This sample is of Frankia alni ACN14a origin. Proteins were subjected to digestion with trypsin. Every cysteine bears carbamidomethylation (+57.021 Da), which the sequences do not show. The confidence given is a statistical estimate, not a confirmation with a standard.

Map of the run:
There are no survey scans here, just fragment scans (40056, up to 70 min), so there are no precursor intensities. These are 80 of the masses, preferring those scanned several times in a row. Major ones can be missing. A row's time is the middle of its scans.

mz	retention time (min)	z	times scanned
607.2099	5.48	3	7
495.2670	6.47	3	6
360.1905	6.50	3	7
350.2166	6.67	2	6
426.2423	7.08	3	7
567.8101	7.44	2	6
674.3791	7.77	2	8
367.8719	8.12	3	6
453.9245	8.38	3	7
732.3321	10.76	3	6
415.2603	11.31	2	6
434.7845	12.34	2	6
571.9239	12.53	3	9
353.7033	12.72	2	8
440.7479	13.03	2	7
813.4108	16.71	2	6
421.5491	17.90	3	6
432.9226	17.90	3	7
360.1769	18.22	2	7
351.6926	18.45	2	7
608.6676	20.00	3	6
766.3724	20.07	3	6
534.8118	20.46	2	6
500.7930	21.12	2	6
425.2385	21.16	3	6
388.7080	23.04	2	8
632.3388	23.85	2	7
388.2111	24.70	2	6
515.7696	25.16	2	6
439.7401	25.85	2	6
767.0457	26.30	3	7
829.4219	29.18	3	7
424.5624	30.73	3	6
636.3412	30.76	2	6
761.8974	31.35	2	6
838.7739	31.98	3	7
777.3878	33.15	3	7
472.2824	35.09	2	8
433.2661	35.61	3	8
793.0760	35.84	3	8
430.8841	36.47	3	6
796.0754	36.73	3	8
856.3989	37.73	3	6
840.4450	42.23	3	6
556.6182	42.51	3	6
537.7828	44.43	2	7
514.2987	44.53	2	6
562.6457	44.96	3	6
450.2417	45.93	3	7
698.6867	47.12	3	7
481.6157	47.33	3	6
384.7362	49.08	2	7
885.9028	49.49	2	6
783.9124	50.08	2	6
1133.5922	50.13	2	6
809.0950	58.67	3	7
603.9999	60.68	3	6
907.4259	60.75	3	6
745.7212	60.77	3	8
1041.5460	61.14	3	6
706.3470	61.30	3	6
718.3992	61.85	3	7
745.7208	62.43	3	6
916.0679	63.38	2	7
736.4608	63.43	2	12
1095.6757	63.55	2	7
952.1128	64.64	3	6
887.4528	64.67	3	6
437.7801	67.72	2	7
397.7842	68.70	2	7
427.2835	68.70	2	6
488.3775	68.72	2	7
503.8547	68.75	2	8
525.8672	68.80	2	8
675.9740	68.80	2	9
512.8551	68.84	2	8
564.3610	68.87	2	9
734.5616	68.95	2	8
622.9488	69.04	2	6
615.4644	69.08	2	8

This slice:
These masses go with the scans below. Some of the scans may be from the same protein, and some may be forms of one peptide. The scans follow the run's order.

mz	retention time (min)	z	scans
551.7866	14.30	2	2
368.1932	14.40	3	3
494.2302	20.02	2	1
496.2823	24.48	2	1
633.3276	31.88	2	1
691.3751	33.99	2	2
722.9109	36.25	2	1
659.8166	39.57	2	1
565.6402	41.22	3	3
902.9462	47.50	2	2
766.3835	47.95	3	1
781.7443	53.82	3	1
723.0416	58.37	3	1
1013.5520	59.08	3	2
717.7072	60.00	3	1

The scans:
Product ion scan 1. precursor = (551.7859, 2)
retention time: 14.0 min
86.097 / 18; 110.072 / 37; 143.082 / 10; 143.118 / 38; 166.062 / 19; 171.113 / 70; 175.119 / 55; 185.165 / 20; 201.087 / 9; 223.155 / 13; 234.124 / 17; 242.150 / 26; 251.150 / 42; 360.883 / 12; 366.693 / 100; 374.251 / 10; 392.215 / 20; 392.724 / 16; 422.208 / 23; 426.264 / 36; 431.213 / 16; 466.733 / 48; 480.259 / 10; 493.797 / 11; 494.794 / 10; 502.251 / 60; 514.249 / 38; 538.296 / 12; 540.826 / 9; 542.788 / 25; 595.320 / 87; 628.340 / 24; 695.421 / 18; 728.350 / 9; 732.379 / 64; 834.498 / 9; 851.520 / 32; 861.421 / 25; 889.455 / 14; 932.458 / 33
ID: VAAEHGYTVR - 0.99
From: Small RNA 2'-O-methyltransferase (FRAAL0279, Q0RTY9)
Annotation:
86.097 / 18 [unassigned]; 110.072 / 37 [immonium H]; 143.082 / 10 [int AA]; 143.118 / 38 [a2]; 166.062 / 19 [unassigned]; 171.113 / 70 [b2]; 175.119 / 55 [y1]; 185.165 / 20 [unassigned]; 201.087 / 9 [int AE]; 223.155 / 13 [unassigned]; 234.124 / 17 [unassigned]; 242.150 / 26 [b3]; 251.150 / 42 [unassigned]; 360.883 / 12 [unassigned]; 366.693 / 100 [y6^2]; 374.251 / 10 [unassigned]; 392.215 / 20 [unassigned]; 392.724 / 16 [unassigned]; 422.208 / 23 [y7-H2O^2]; 426.264 / 36 [unassigned]; 431.213 / 16 [y7^2]; 466.733 / 48 [y8^2]; 480.259 / 10 [unassigned]; 493.797 / 11 [unassigned]; 494.794 / 10 [unassigned]; 502.251 / 60 [y9^2]; 514.249 / 38 [unassigned]; 538.296 / 12 [y4]; 540.826 / 9 [unassigned]; 542.788 / 25 [unassigned]; 595.320 / 87 [y5]; 628.340 / 24 [unassigned]; 695.421 / 18 [unassigned]; 728.350 / 9 [unassigned]; 732.379 / 64 [y6]; 834.498 / 9 [unassigned]; 851.520 / 32 [unassigned]; 861.421 / 25 [y7]; 889.455 / 14 [unassigned]; 932.458 / 33 [y8]

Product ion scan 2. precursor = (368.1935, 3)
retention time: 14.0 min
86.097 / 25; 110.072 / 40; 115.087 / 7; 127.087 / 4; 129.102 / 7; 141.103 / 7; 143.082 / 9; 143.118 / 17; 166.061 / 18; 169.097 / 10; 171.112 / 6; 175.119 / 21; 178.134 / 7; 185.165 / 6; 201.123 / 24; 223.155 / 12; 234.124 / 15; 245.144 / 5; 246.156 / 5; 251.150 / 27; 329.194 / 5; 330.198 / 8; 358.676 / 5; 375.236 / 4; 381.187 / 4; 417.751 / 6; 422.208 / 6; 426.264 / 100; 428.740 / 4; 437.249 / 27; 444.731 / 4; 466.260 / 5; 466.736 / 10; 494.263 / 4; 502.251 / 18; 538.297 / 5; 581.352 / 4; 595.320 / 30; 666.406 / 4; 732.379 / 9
Same neutral mass as scan 1, in a different charge state and at about the same time. The peaks in common include that scan's b2, y1, y4, y5, y6, y8^2 and y9^2.
ID: VAAEHGYTVR - 0.99
From: Small RNA 2'-O-methyltransferase (FRAAL0279, Q0RTY9)
Annotation:
86.097 / 25 [unassigned]; 110.072 / 40 [immonium H]; 115.087 / 7 [unassigned]; 127.087 / 4 [unassigned]; 129.102 / 7 [unassigned]; 141.103 / 7 [unassigned]; 143.082 / 9 [unassigned]; 143.118 / 17 [a2]; 166.061 / 18 [unassigned]; 169.097 / 10 [unassigned]; 171.112 / 6 [b2]; 175.119 / 21 [y1]; 178.134 / 7 [unassigned]; 185.165 / 6 [unassigned]; 201.123 / 24 [unassigned]; 223.155 / 12 [unassigned]; 234.124 / 15 [unassigned]; 245.144 / 5 [unassigned]; 246.156 / 5 [unassigned]; 251.150 / 27 [unassigned]; 329.194 / 5 [unassigned]; 330.198 / 8 [unassigned]; 358.676 / 5 [unassigned]; 375.236 / 4 [y3]; 381.187 / 4 [unassigned]; 417.751 / 6 [unassigned]; 422.208 / 6 [y7-H2O^2]; 426.264 / 100 [unassigned]; 428.740 / 4 [unassigned]; 437.249 / 27 [unassigned]; 444.731 / 4 [unassigned]; 466.260 / 5 [unassigned]; 466.736 / 10 [y8^2]; 494.263 / 4 [unassigned]; 502.251 / 18 [y9^2]; 538.297 / 5 [y4]; 581.352 / 4 [unassigned]; 595.320 / 30 [y5]; 666.406 / 4 [unassigned]; 732.379 / 9 [y6]

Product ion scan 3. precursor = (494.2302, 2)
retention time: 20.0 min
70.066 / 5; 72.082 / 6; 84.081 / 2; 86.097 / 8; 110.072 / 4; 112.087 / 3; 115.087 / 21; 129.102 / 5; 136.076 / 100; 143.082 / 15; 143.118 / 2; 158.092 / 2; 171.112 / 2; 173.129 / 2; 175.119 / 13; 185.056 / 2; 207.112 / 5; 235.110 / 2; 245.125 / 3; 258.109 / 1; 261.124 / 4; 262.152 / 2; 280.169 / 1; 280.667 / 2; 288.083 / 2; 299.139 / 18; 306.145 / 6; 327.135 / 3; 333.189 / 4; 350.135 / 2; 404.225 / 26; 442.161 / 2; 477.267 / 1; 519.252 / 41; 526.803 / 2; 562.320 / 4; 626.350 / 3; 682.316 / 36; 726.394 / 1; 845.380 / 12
ID: AAYYDAASR - 0.99
From: Acyl-CoA dehydrogenase (FRAAL3160, Q0RL01)
Annotation:
70.066 / 5 [unassigned]; 72.082 / 6 [unassigned]; 84.081 / 2 [unassigned]; 86.097 / 8 [unassigned]; 110.072 / 4 [unassigned]; 112.087 / 3 [immonium R-NH3]; 115.087 / 21 [a2]; 129.102 / 5 [unassigned]; 136.076 / 100 [immonium Y]; 143.082 / 15 [b2]; 143.118 / 2 [unassigned]; 158.092 / 2 [y1-NH3]; 171.112 / 2 [unassigned]; 173.129 / 2 [unassigned]; 175.119 / 13 [y1]; 185.056 / 2 [unassigned]; 207.112 / 5 [int AY-CO]; 235.110 / 2 [int AY]; 245.125 / 3 [y2-NH3]; 258.109 / 1 [int DAA]; 261.124 / 4 [unassigned]; 262.152 / 2 [y2]; 280.169 / 1 [unassigned]; 280.667 / 2 [unassigned]; 288.083 / 2 [unassigned]; 299.139 / 18 [int YY-CO]; 306.145 / 6 [b3]; 327.135 / 3 [int YY]; 333.189 / 4 [y3]; 350.135 / 2 [int YDA]; 404.225 / 26 [y4]; 442.161 / 2 [int YYD]; 477.267 / 1 [unassigned]; 519.252 / 41 [y5]; 526.803 / 2 [unassigned]; 562.320 / 4 [unassigned]; 626.350 / 3 [unassigned]; 682.316 / 36 [y6]; 726.394 / 1 [unassigned]; 845.380 / 12 [y7]

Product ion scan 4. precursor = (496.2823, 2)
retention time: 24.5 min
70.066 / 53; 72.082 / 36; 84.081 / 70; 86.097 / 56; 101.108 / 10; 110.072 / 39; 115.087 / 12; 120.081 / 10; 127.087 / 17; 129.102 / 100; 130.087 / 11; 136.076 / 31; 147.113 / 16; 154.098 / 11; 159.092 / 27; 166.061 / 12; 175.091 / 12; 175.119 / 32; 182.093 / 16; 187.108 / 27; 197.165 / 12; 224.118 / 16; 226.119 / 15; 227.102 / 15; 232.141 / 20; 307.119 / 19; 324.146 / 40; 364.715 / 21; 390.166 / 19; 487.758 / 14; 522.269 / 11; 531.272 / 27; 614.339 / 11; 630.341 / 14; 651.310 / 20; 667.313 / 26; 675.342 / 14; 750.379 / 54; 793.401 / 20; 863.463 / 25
ID: KLVEEFAR - 0.99
From: Acyl-CoA dehydrogenase (FRAAL3160, Q0RL01)
Annotation:
70.066 / 53 [unassigned]; 72.082 / 36 [immonium V]; 84.081 / 70 [immonium K-NH3]; 86.097 / 56 [immonium L/I]; 101.108 / 10 [a1]; 110.072 / 39 [unassigned]; 115.087 / 12 [unassigned]; 120.081 / 10 [immonium F]; 127.087 / 17 [unassigned]; 129.102 / 100 [unassigned]; 130.087 / 11 [unassigned]; 136.076 / 31 [unassigned]; 147.113 / 16 [unassigned]; 154.098 / 11 [unassigned]; 159.092 / 27 [unassigned]; 166.061 / 12 [unassigned]; 175.091 / 12 [unassigned]; 175.119 / 32 [y1]; 182.093 / 16 [unassigned]; 187.108 / 27 [unassigned]; 197.165 / 12 [unassigned]; 224.118 / 16 [unassigned]; 226.119 / 15 [unassigned]; 227.102 / 15 [unassigned]; 232.141 / 20 [unassigned]; 307.119 / 19 [unassigned]; 324.146 / 40 [unassigned]; 364.715 / 21 [unassigned]; 390.166 / 19 [unassigned]; 487.758 / 14 [unassigned]; 522.269 / 11 [y4]; 531.272 / 27 [unassigned]; 614.339 / 11 [unassigned]; 630.341 / 14 [unassigned]; 651.310 / 20 [y5]; 667.313 / 26 [unassigned]; 675.342 / 14 [unassigned]; 750.379 / 54 [y6]; 793.401 / 20 [unassigned]; 863.463 / 25 [y7]

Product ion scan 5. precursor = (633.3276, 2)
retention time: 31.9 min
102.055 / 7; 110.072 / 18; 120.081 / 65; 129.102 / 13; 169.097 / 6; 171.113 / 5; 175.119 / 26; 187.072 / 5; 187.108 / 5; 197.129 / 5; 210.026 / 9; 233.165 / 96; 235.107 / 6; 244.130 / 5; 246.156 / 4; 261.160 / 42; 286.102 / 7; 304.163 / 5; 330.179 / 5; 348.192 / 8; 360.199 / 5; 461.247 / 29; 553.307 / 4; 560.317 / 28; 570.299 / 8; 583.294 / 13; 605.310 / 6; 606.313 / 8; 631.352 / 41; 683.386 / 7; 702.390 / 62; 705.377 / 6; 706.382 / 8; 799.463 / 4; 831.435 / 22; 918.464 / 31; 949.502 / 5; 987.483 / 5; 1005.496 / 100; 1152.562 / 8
ID: LFSSEAAVTNAR - 0.99
From: Acyl-CoA dehydrogenase (FRAAL3160, Q0RL01)
Annotation:
102.055 / 7 [immonium E]; 110.072 / 18 [unassigned]; 120.081 / 65 [immonium F]; 129.102 / 13 [unassigned]; 169.097 / 6 [unassigned]; 171.113 / 5 [int AV]; 175.119 / 26 [y1]; 187.072 / 5 [unassigned]; 187.108 / 5 [unassigned]; 197.129 / 5 [unassigned]; 210.026 / 9 [unassigned]; 233.165 / 96 [a2]; 235.107 / 6 [int FS]; 244.130 / 5 [unassigned]; 246.156 / 4 [y2]; 261.160 / 42 [b2]; 286.102 / 7 [unassigned]; 304.163 / 5 [unassigned]; 330.179 / 5 [b3-H2O]; 348.192 / 8 [b3]; 360.199 / 5 [y3]; 461.247 / 29 [y4]; 553.307 / 4 [unassigned]; 560.317 / 28 [y5]; 570.299 / 8 [unassigned]; 583.294 / 13 [unassigned]; 605.310 / 6 [unassigned]; 606.313 / 8 [unassigned]; 631.352 / 41 [y6]; 683.386 / 7 [unassigned]; 702.390 / 62 [y7]; 705.377 / 6 [unassigned]; 706.382 / 8 [unassigned]; 799.463 / 4 [unassigned]; 831.435 / 22 [y8]; 918.464 / 31 [y9]; 949.502 / 5 [unassigned]; 987.483 / 5 [y10-H2O]; 1005.496 / 100 [y10]; 1152.562 / 8 [y11]

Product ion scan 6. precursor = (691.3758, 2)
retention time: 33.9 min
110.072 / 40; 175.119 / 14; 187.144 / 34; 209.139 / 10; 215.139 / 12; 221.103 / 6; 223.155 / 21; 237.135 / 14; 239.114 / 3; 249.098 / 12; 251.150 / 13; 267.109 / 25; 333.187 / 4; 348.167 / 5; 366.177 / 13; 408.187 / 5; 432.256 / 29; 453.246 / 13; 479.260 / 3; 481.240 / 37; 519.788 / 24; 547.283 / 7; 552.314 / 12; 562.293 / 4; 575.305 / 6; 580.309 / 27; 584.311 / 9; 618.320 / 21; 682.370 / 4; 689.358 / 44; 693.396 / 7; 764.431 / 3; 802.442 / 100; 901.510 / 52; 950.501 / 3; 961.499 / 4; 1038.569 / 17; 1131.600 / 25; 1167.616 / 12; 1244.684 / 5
ID: TIEHVLAADVSAR - 0.99
From: Small RNA 2'-O-methyltransferase (FRAAL0279, Q0RTY9)
Annotation:
110.072 / 40 [immonium H]; 175.119 / 14 [y1]; 187.144 / 34 [a2]; 209.139 / 10 [int HV-CO]; 215.139 / 12 [b2]; 221.103 / 6 [unassigned]; 223.155 / 21 [unassigned]; 237.135 / 14 [int HV]; 239.114 / 3 [int EH-CO]; 249.098 / 12 [int EH-H2O]; 251.150 / 13 [unassigned]; 267.109 / 25 [int EH]; 333.187 / 4 [y3]; 348.167 / 5 [int EHV-H2O]; 366.177 / 13 [int EHV]; 408.187 / 5 [unassigned]; 432.256 / 29 [y4]; 453.246 / 13 [a4]; 479.260 / 3 [int IEHV]; 481.240 / 37 [b4]; 519.788 / 24 [y10^2]; 547.283 / 7 [y5]; 552.314 / 12 [a5]; 562.293 / 4 [b5-H2O]; 575.305 / 6 [y11-H2O^2]; 580.309 / 27 [b5]; 584.311 / 9 [y11^2]; 618.320 / 21 [y6]; 682.370 / 4 [prec-H2O^2]; 689.358 / 44 [y7]; 693.396 / 7 [b6]; 764.431 / 3 [b7]; 802.442 / 100 [y8]; 901.510 / 52 [y9]; 950.501 / 3 [b9]; 961.499 / 4 [unassigned]; 1038.569 / 17 [y10]; 1131.600 / 25 [unassigned]; 1167.616 / 12 [y11]; 1244.684 / 5 [unassigned]

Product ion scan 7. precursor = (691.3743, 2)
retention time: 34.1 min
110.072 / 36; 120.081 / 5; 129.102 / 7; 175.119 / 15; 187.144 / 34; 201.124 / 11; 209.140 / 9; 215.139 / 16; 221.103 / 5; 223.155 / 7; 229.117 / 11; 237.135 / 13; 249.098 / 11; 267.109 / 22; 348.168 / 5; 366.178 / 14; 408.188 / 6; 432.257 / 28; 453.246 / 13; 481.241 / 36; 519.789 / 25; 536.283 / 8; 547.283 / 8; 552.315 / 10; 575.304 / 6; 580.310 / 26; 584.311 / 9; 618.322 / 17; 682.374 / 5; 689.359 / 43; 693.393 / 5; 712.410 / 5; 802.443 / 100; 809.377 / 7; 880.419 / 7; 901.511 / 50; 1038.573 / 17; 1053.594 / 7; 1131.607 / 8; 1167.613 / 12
The same precursor as scan 6 and at about the same time. The peaks in common include that scan's y6, y7, y8, y9, y10, y10^2, y11 and y11^2.
ID: TIEHVLAADVSAR - 0.99
From: Small RNA 2'-O-methyltransferase (FRAAL0279, Q0RTY9)
Annotation:
110.072 / 36 [immonium H]; 120.081 / 5 [unassigned]; 129.102 / 7 [unassigned]; 175.119 / 15 [y1]; 187.144 / 34 [a2]; 201.124 / 11 [unassigned]; 209.140 / 9 [int HV-CO]; 215.139 / 16 [b2]; 221.103 / 5 [unassigned]; 223.155 / 7 [unassigned]; 229.117 / 11 [unassigned]; 237.135 / 13 [int HV]; 249.098 / 11 [int EH-H2O]; 267.109 / 22 [int EH]; 348.168 / 5 [int EHV-H2O]; 366.178 / 14 [int EHV]; 408.188 / 6 [unassigned]; 432.257 / 28 [y4]; 453.246 / 13 [a4]; 481.241 / 36 [b4]; 519.789 / 25 [y10^2]; 536.283 / 8 [unassigned]; 547.283 / 8 [y5]; 552.315 / 10 [a5]; 575.304 / 6 [y11-H2O^2]; 580.310 / 26 [b5]; 584.311 / 9 [y11^2]; 618.322 / 17 [y6]; 682.374 / 5 [prec-H2O^2]; 689.359 / 43 [y7]; 693.393 / 5 [b6]; 712.410 / 5 [unassigned]; 802.443 / 100 [y8]; 809.377 / 7 [unassigned]; 880.419 / 7 [unassigned]; 901.511 / 50 [y9]; 1038.573 / 17 [y10]; 1053.594 / 7 [unassigned]; 1131.607 / 8 [unassigned]; 1167.613 / 12 [y11]

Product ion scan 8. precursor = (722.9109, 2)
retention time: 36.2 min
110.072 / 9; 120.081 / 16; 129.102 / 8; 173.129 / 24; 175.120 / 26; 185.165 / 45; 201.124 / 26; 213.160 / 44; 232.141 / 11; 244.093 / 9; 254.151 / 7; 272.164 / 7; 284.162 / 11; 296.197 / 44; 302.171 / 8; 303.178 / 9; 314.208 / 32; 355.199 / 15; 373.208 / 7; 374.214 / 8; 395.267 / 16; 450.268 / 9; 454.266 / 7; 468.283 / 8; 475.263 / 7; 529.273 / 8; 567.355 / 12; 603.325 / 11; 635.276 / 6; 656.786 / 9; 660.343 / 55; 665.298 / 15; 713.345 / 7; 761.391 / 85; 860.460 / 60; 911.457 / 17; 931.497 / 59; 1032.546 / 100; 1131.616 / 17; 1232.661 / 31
ID: LVTVTAVTGQTAAGR - 0.99
From: Acyl-CoA dehydrogenase (FRAAL3160, Q0RL01)
Annotation:
110.072 / 9 [unassigned]; 120.081 / 16 [unassigned]; 129.102 / 8 [unassigned]; 173.129 / 24 [int VT-CO]; 175.120 / 26 [y1]; 185.165 / 45 [a2]; 201.124 / 26 [int VT]; 213.160 / 44 [b2]; 232.141 / 11 [y2]; 244.093 / 9 [unassigned]; 254.151 / 7 [unassigned]; 272.164 / 7 [unassigned]; 284.162 / 11 [int TVT-H2O]; 296.197 / 44 [b3-H2O]; 302.171 / 8 [int TVT]; 303.178 / 9 [y3]; 314.208 / 32 [b3]; 355.199 / 15 [unassigned]; 373.208 / 7 [int TVTA]; 374.214 / 8 [y4]; 395.267 / 16 [b4-H2O]; 450.268 / 9 [unassigned]; 454.266 / 7 [unassigned]; 468.283 / 8 [unassigned]; 475.263 / 7 [y5]; 529.273 / 8 [unassigned]; 567.355 / 12 [b6-H2O]; 603.325 / 11 [y6]; 635.276 / 6 [unassigned]; 656.786 / 9 [unassigned]; 660.343 / 55 [y7]; 665.298 / 15 [unassigned]; 713.345 / 7 [unassigned]; 761.391 / 85 [y8]; 860.460 / 60 [y9]; 911.457 / 17 [unassigned]; 931.497 / 59 [y10]; 1032.546 / 100 [y11]; 1131.616 / 17 [y12]; 1232.661 / 31 [y13]

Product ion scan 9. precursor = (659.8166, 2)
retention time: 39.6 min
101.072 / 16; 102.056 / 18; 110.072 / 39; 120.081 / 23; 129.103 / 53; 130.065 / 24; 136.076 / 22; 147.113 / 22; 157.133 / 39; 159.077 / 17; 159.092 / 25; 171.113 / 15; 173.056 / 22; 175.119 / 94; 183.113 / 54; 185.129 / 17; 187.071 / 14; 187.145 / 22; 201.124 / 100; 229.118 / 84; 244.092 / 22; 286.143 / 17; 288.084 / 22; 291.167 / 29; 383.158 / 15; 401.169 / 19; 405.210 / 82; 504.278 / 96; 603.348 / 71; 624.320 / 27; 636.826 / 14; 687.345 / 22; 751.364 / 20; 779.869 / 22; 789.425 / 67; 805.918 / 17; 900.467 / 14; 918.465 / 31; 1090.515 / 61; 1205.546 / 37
ID: LDGDEWVVNGSK - 0.99
From: Acyl-CoA dehydrogenase (FRAAL3160, Q0RL01)
Annotation:
101.072 / 16 [unassigned]; 102.056 / 18 [immonium E]; 110.072 / 39 [unassigned]; 120.081 / 23 [unassigned]; 129.103 / 53 [y1-H2O]; 130.065 / 24 [unassigned]; 136.076 / 22 [unassigned]; 147.113 / 22 [y1]; 157.133 / 39 [unassigned]; 159.077 / 17 [unassigned]; 159.092 / 25 [immonium W]; 171.113 / 15 [unassigned]; 173.056 / 22 [int DG]; 175.119 / 94 [unassigned]; 183.113 / 54 [unassigned]; 185.129 / 17 [unassigned]; 187.071 / 14 [unassigned]; 187.145 / 22 [unassigned]; 201.124 / 100 [a2]; 229.118 / 84 [b2]; 244.092 / 22 [unassigned]; 286.143 / 17 [b3]; 288.084 / 22 [int DGD]; 291.167 / 29 [y3]; 383.158 / 15 [b4-H2O]; 401.169 / 19 [b4]; 405.210 / 82 [y4]; 504.278 / 96 [y5]; 603.348 / 71 [y6]; 624.320 / 27 [unassigned]; 636.826 / 14 [unassigned]; 687.345 / 22 [unassigned]; 751.364 / 20 [unassigned]; 779.869 / 22 [unassigned]; 789.425 / 67 [y7]; 805.918 / 17 [unassigned]; 900.467 / 14 [unassigned]; 918.465 / 31 [y8]; 1090.515 / 61 [y10]; 1205.546 / 37 [y11]

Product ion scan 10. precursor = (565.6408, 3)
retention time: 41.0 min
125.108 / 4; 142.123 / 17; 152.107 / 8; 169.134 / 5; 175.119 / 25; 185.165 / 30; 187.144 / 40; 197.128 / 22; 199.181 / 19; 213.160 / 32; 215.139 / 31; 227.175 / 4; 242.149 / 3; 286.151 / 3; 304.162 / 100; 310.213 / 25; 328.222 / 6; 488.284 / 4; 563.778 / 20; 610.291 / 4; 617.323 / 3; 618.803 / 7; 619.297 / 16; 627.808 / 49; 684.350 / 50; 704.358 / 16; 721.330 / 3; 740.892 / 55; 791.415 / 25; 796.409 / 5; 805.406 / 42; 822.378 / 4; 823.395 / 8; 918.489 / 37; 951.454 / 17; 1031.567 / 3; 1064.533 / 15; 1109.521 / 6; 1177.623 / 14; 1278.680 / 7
ID: LTLIQSSLTYRDER - 0.99
From: Small RNA 2'-O-methyltransferase (FRAAL0279, Q0RTY9)
Annotation:
125.108 / 4 [unassigned]; 142.123 / 17 [unassigned]; 152.107 / 8 [unassigned]; 169.134 / 5 [unassigned]; 175.119 / 25 [y1]; 185.165 / 30 [unassigned]; 187.144 / 40 [a2]; 197.128 / 22 [b2-H2O]; 199.181 / 19 [int LI-CO]; 213.160 / 32 [unassigned]; 215.139 / 31 [b2]; 227.175 / 4 [int LI]; 242.149 / 3 [int IQ]; 286.151 / 3 [y2-H2O]; 304.162 / 100 [y2]; 310.213 / 25 [b3-H2O]; 328.222 / 6 [b3]; 488.284 / 4 [unassigned]; 563.778 / 20 [y9^2]; 610.291 / 4 [unassigned]; 617.323 / 3 [unassigned]; 618.803 / 7 [y10-H2O^2]; 619.297 / 16 [y10-NH3^2]; 627.808 / 49 [y10^2]; 684.350 / 50 [y11^2]; 704.358 / 16 [unassigned]; 721.330 / 3 [y5-NH3]; 740.892 / 55 [y12^2]; 791.415 / 25 [y13^2]; 796.409 / 5 [unassigned]; 805.406 / 42 [unassigned]; 822.378 / 4 [y6-NH3]; 823.395 / 8 [unassigned]; 918.489 / 37 [unassigned]; 951.454 / 17 [unassigned]; 1031.567 / 3 [unassigned]; 1064.533 / 15 [unassigned]; 1109.521 / 6 [y9-NH3]; 1177.623 / 14 [unassigned]; 1278.680 / 7 [unassigned]
Apparently also in the isolation window: VLITSELAER (2+), giving 213.16 (b2); 488.28 (y4); 617.32 (y5); 704.36 (y6); 805.41 (y7); 918.49 (y8); 1031.57 (y9)

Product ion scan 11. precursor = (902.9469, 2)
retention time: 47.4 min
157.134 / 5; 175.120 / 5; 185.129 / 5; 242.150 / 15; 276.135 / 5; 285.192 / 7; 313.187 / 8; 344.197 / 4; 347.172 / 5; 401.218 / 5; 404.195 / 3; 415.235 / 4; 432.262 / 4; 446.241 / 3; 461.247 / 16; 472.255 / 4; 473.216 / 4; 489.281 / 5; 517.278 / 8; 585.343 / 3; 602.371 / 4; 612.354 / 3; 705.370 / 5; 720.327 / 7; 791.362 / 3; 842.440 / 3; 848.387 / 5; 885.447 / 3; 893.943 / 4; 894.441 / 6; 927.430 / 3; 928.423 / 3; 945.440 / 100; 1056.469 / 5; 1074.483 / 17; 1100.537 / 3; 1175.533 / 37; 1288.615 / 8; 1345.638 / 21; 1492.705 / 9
ID: ALGAFGLTEPGAGSDAGGTR - 0.99
From: Acyl-CoA dehydrogenase (FRAAL3160, Q0RL01)
Annotation:
157.134 / 5 [a2]; 175.120 / 5 [y1]; 185.129 / 5 [b2]; 242.150 / 15 [b3]; 276.135 / 5 [int GAF]; 285.192 / 7 [a4]; 313.187 / 8 [b4]; 344.197 / 4 [unassigned]; 347.172 / 5 [unassigned]; 401.218 / 5 [unassigned]; 404.195 / 3 [unassigned]; 415.235 / 4 [unassigned]; 432.262 / 4 [unassigned]; 446.241 / 3 [unassigned]; 461.247 / 16 [y5]; 472.255 / 4 [unassigned]; 473.216 / 4 [unassigned]; 489.281 / 5 [a6]; 517.278 / 8 [b6]; 585.343 / 3 [unassigned]; 602.371 / 4 [unassigned]; 612.354 / 3 [b7-H2O]; 705.370 / 5 [unassigned]; 720.327 / 7 [y8]; 791.362 / 3 [y9]; 842.440 / 3 [b9-H2O]; 848.387 / 5 [y10]; 885.447 / 3 [unassigned]; 893.943 / 4 [prec-H2O^2]; 894.441 / 6 [prec-NH3^2]; 927.430 / 3 [y11-H2O]; 928.423 / 3 [unassigned]; 945.440 / 100 [y11]; 1056.469 / 5 [y12-H2O]; 1074.483 / 17 [y12]; 1100.537 / 3 [unassigned]; 1175.533 / 37 [y13]; 1288.615 / 8 [y14]; 1345.638 / 21 [y15]; 1492.705 / 9 [y16]

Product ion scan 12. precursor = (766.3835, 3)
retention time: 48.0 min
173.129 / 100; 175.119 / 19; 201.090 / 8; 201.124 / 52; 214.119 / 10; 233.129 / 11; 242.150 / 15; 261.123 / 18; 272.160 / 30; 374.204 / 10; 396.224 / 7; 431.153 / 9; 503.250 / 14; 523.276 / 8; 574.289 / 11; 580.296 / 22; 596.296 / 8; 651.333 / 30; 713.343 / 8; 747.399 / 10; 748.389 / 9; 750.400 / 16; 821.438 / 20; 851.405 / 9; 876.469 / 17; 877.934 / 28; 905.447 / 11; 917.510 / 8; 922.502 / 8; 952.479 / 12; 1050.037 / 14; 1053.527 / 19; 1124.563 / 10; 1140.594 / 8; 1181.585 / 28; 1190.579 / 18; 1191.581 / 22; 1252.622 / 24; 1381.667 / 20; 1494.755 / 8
ID: TVAAAEPYLEAGATMAVAGPNHR - 0.99
From: Luciferase-like domain-containing protein (FRAAL3058, Q0RLA3)
Annotation:
173.129 / 100 [a2]; 175.119 / 19 [y1]; 201.090 / 8 [unassigned]; 201.124 / 52 [b2]; 214.119 / 10 [int AAA]; 233.129 / 11 [int PY-CO]; 242.150 / 15 [int VAA]; 261.123 / 18 [int PY]; 272.160 / 30 [b3]; 374.204 / 10 [unassigned]; 396.224 / 7 [b5-H2O]; 431.153 / 9 [unassigned]; 503.250 / 14 [int EPYL]; 523.276 / 8 [y4]; 574.289 / 11 [int PYLEA]; 580.296 / 22 [y5]; 596.296 / 8 [unassigned]; 651.333 / 30 [y6]; 713.343 / 8 [unassigned]; 747.399 / 10 [unassigned]; 748.389 / 9 [unassigned]; 750.400 / 16 [y7]; 821.438 / 20 [y8]; 851.405 / 9 [unassigned]; 876.469 / 17 [unassigned]; 877.934 / 28 [y17^2]; 905.447 / 11 [unassigned]; 917.510 / 8 [unassigned]; 922.502 / 8 [unassigned]; 952.479 / 12 [y9]; 1050.037 / 14 [unassigned]; 1053.527 / 19 [y10]; 1124.563 / 10 [y11]; 1140.594 / 8 [unassigned]; 1181.585 / 28 [y12]; 1190.579 / 18 [unassigned]; 1191.581 / 22 [unassigned]; 1252.622 / 24 [y13]; 1381.667 / 20 [y14]; 1494.755 / 8 [y15]

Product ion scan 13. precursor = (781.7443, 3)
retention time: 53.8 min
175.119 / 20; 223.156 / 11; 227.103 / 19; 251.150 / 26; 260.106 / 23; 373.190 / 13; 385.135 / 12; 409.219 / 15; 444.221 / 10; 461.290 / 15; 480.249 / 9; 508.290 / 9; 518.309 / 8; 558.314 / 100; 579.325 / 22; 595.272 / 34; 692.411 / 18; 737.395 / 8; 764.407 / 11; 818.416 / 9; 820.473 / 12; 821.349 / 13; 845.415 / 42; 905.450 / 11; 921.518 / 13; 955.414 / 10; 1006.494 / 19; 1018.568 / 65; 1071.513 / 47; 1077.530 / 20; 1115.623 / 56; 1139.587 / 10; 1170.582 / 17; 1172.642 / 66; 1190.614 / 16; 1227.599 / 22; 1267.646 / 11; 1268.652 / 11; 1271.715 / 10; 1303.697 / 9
ID: HLPIGPDDPEVGPPTQLAVFSR via the M+1 peak - 0.99
From: Small RNA 2'-O-methyltransferase (FRAAL0279, Q0RTY9)
Annotation:
175.119 / 20 [y1]; 223.156 / 11 [a2]; 227.103 / 19 [int PE]; 251.150 / 26 [b2]; 260.106 / 23 [unassigned]; 373.190 / 13 [unassigned]; 385.135 / 12 [int GPDD]; 409.219 / 15 [y3]; 444.221 / 10 [unassigned]; 461.290 / 15 [b4]; 480.249 / 9 [int PIGPD]; 508.290 / 9 [y4]; 518.309 / 8 [b5]; 558.314 / 100 [y10^2]; 579.325 / 22 [y5]; 595.272 / 34 [int PIGPDD]; 692.411 / 18 [y6]; 737.395 / 8 [unassigned]; 764.407 / 11 [unassigned]; 818.416 / 9 [unassigned]; 820.473 / 12 [y7]; 821.349 / 13 [unassigned]; 845.415 / 42 [b8]; 905.450 / 11 [unassigned]; 921.518 / 13 [y8]; 955.414 / 10 [unassigned]; 1006.494 / 19 [unassigned]; 1018.568 / 65 [y9]; 1071.513 / 47 [b10]; 1077.530 / 20 [unassigned]; 1115.623 / 56 [y10]; 1139.587 / 10 [unassigned]; 1170.582 / 17 [b11]; 1172.642 / 66 [y11]; 1190.614 / 16 [unassigned]; 1227.599 / 22 [b12]; 1267.646 / 11 [unassigned]; 1268.652 / 11 [unassigned]; 1271.715 / 10 [y12]; 1303.697 / 9 [unassigned]

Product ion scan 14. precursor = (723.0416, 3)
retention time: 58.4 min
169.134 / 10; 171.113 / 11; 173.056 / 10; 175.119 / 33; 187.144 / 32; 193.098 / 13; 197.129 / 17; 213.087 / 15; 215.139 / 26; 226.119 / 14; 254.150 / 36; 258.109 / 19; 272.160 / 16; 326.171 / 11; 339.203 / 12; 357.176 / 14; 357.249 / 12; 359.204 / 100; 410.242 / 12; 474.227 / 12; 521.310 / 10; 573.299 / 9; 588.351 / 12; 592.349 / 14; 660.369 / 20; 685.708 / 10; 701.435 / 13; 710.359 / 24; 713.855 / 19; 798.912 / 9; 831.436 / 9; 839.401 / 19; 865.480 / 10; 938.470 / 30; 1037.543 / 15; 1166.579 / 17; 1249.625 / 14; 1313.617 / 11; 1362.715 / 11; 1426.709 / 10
ID: LTGLDAAVLM[Oxidation]EVVEHVDPSR - 0.99
From: Small RNA 2'-O-methyltransferase (FRAAL0279, Q0RTY9)
Annotation:
169.134 / 10 [unassigned]; 171.113 / 11 [int GL]; 173.056 / 10 [unassigned]; 175.119 / 33 [y1]; 187.144 / 32 [a2]; 193.098 / 13 [unassigned]; 197.129 / 17 [b2-H2O]; 213.087 / 15 [int DP]; 215.139 / 26 [b2]; 226.119 / 14 [unassigned]; 254.150 / 36 [b3-H2O]; 258.109 / 19 [int DAA]; 272.160 / 16 [b3]; 326.171 / 11 [unassigned]; 339.203 / 12 [unassigned]; 357.176 / 14 [int GLDA]; 357.249 / 12 [unassigned]; 359.204 / 100 [y3]; 410.242 / 12 [unassigned]; 474.227 / 12 [y4]; 521.310 / 10 [unassigned]; 573.299 / 9 [y5]; 588.351 / 12 [unassigned]; 592.349 / 14 [unassigned]; 660.369 / 20 [unassigned]; 685.708 / 10 [unassigned]; 701.435 / 13 [unassigned]; 710.359 / 24 [y6]; 713.855 / 19 [y12^2]; 798.912 / 9 [y14^2]; 831.436 / 9 [unassigned]; 839.401 / 19 [y7]; 865.480 / 10 [unassigned]; 938.470 / 30 [y8]; 1037.543 / 15 [y9]; 1166.579 / 17 [y10]; 1249.625 / 14 [y11-CH4SO]; 1313.617 / 11 [y11]; 1362.715 / 11 [unassigned]; 1426.709 / 10 [y12]

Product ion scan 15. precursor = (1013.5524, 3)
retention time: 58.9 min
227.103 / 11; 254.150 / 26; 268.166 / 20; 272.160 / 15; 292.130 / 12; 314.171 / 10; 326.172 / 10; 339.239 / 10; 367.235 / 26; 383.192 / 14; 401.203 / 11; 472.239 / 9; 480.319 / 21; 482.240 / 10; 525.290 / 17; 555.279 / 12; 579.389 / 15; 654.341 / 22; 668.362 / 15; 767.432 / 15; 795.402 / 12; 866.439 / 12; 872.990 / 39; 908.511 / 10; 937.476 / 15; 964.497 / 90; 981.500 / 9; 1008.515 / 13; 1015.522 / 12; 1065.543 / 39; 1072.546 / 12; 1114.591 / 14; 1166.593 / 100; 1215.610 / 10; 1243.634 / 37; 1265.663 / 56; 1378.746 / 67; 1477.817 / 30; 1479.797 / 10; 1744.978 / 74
ID: LSALEATVFGYAAPGLVLVTTPNVEHNVR - 0.90
From: Small RNA 2'-O-methyltransferase (FRAAL0279, Q0RTY9)
Annotation:
227.103 / 11 [unassigned]; 254.150 / 26 [b3-H2O]; 268.166 / 20 [int PGL]; 272.160 / 15 [b3]; 292.130 / 12 [int GYA]; 314.171 / 10 [int ALE]; 326.172 / 10 [unassigned]; 339.239 / 10 [unassigned]; 367.235 / 26 [b4-H2O]; 383.192 / 14 [unassigned]; 401.203 / 11 [int SALE]; 472.239 / 9 [unassigned]; 480.319 / 21 [int PGLVL]; 482.240 / 10 [unassigned]; 525.290 / 17 [y4]; 555.279 / 12 [unassigned]; 579.389 / 15 [int PGLVLV]; 654.341 / 22 [unassigned]; 668.362 / 15 [b7-H2O]; 767.432 / 15 [b8-H2O]; 795.402 / 12 [unassigned]; 866.439 / 12 [unassigned]; 872.990 / 39 [y16^2]; 908.511 / 10 [y17^2]; 937.476 / 15 [unassigned]; 964.497 / 90 [y8]; 981.500 / 9 [unassigned]; 1008.515 / 13 [unassigned]; 1015.522 / 12 [unassigned]; 1065.543 / 39 [y9]; 1072.546 / 12 [unassigned]; 1114.591 / 14 [unassigned]; 1166.593 / 100 [y10]; 1215.610 / 10 [unassigned]; 1243.634 / 37 [unassigned]; 1265.663 / 56 [y11]; 1378.746 / 67 [y12]; 1477.817 / 30 [y13]; 1479.797 / 10 [unassigned]; 1744.978 / 74 [y16]

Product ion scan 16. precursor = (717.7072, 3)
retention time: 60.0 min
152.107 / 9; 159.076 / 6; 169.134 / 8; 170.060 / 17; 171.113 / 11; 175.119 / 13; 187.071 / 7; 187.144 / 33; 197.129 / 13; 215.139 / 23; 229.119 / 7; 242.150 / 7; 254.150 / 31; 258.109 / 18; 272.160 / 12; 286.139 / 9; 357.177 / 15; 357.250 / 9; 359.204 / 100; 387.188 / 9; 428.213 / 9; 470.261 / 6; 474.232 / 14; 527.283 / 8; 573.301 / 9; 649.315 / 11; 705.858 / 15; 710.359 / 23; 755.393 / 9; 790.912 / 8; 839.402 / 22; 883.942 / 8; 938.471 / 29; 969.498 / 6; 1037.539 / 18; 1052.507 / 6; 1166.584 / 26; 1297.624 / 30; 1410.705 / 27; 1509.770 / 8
Relative to scan 14, the neutral mass is about 16.00 Da lighter. Recurring here: scan 14's y3, y4, y5, y6, y7, y8, y9 and y10. Shifted by that mass, divided by the ion's charge: that scan's y11 to 1297.62, y12 to 1410.71, y12^2 to 705.86, y14^2 to 790.91.
ID: LTGLDAAVLMEVVEHVDPSR - 0.99
From: Small RNA 2'-O-methyltransferase (FRAAL0279, Q0RTY9)
Annotation:
152.107 / 9 [unassigned]; 159.076 / 6 [int TG]; 169.134 / 8 [unassigned]; 170.060 / 17 [unassigned]; 171.113 / 11 [int GL]; 175.119 / 13 [y1]; 187.071 / 7 [int DA]; 187.144 / 33 [a2]; 197.129 / 13 [b2-H2O]; 215.139 / 23 [b2]; 229.119 / 7 [int LD]; 242.150 / 7 [int AAV]; 254.150 / 31 [b3-H2O]; 258.109 / 18 [int DAA]; 272.160 / 12 [b3]; 286.139 / 9 [int GLD]; 357.177 / 15 [int GLDA]; 357.250 / 9 [unassigned]; 359.204 / 100 [y3]; 387.188 / 9 [int TGLD]; 428.213 / 9 [unassigned]; 470.261 / 6 [unassigned]; 474.232 / 14 [y4]; 527.283 / 8 [unassigned]; 573.301 / 9 [y5]; 649.315 / 11 [y11^2]; 705.858 / 15 [y12^2]; 710.359 / 23 [y6]; 755.393 / 9 [y13^2]; 790.912 / 8 [y14^2]; 839.402 / 22 [y7]; 883.942 / 8 [y16^2]; 938.471 / 29 [y8]; 969.498 / 6 [unassigned]; 1037.539 / 18 [y9]; 1052.507 / 6 [unassigned]; 1166.584 / 26 [y10]; 1297.624 / 30 [y11]; 1410.705 / 27 [y12]; 1509.770 / 8 [y13]

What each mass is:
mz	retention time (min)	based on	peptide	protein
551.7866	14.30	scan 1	VAAEHGYTVR	Small RNA 2'-O-methyltransferase (Q0RTY9)
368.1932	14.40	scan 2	VAAEHGYTVR	Small RNA 2'-O-methyltransferase (Q0RTY9)
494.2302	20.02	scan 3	AAYYDAASR	Acyl-CoA dehydrogenase (Q0RL01)
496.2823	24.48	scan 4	KLVEEFAR	Acyl-CoA dehydrogenase (Q0RL01)
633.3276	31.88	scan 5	LFSSEAAVTNAR	Acyl-CoA dehydrogenase (Q0RL01)
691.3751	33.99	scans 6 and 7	TIEHVLAADVSAR	Small RNA 2'-O-methyltransferase (Q0RTY9)
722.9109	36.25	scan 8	LVTVTAVTGQTAAGR	Acyl-CoA dehydrogenase (Q0RL01)
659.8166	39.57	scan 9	LDGDEWVVNGSK	Acyl-CoA dehydrogenase (Q0RL01)
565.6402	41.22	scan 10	LTLIQSSLTYRDER	Small RNA 2'-O-methyltransferase (Q0RTY9)
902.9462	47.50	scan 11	ALGAFGLTEPGAGSDAGGTR	Acyl-CoA dehydrogenase (Q0RL01)
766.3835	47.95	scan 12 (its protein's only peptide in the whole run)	TVAAAEPYLEAGATMAVAGPNHR	Luciferase-like domain-containing protein (Q0RLA3) (rests on one peptide)
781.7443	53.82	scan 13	HLPIGPDDPEVGPPTQLAVFSR via the M+1 peak	Small RNA 2'-O-methyltransferase (Q0RTY9)
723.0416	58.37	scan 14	LTGLDAAVLM[Oxidation]EVVEHVDPSR	Small RNA 2'-O-methyltransferase (Q0RTY9)
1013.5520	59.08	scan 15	LSALEATVFGYAAPGLVLVTTPNVEHNVR	Small RNA 2'-O-methyltransferase (Q0RTY9)
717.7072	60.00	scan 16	LTGLDAAVLMEVVEHVDPSR	Small RNA 2'-O-methyltransferase (Q0RTY9)

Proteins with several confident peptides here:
- Scans 1, 2, 6, 7, 10, 13, 14, 15 and 16: 6 peptides of Small RNA 2'-O-methyltransferase (FRAAL0279, Q0RTY9). These scans cover residues 319-331, 353-415 and 445-476 of its 480 residues.
- Scans 3, 4, 5, 8, 9 and 11: 6 peptides of Acyl-CoA dehydrogenase (FRAAL3160, Q0RL01). These scans cover residues 15-22, 120-139, 144-155, 168-182, 301-309 and 325-336 of its 383 residues.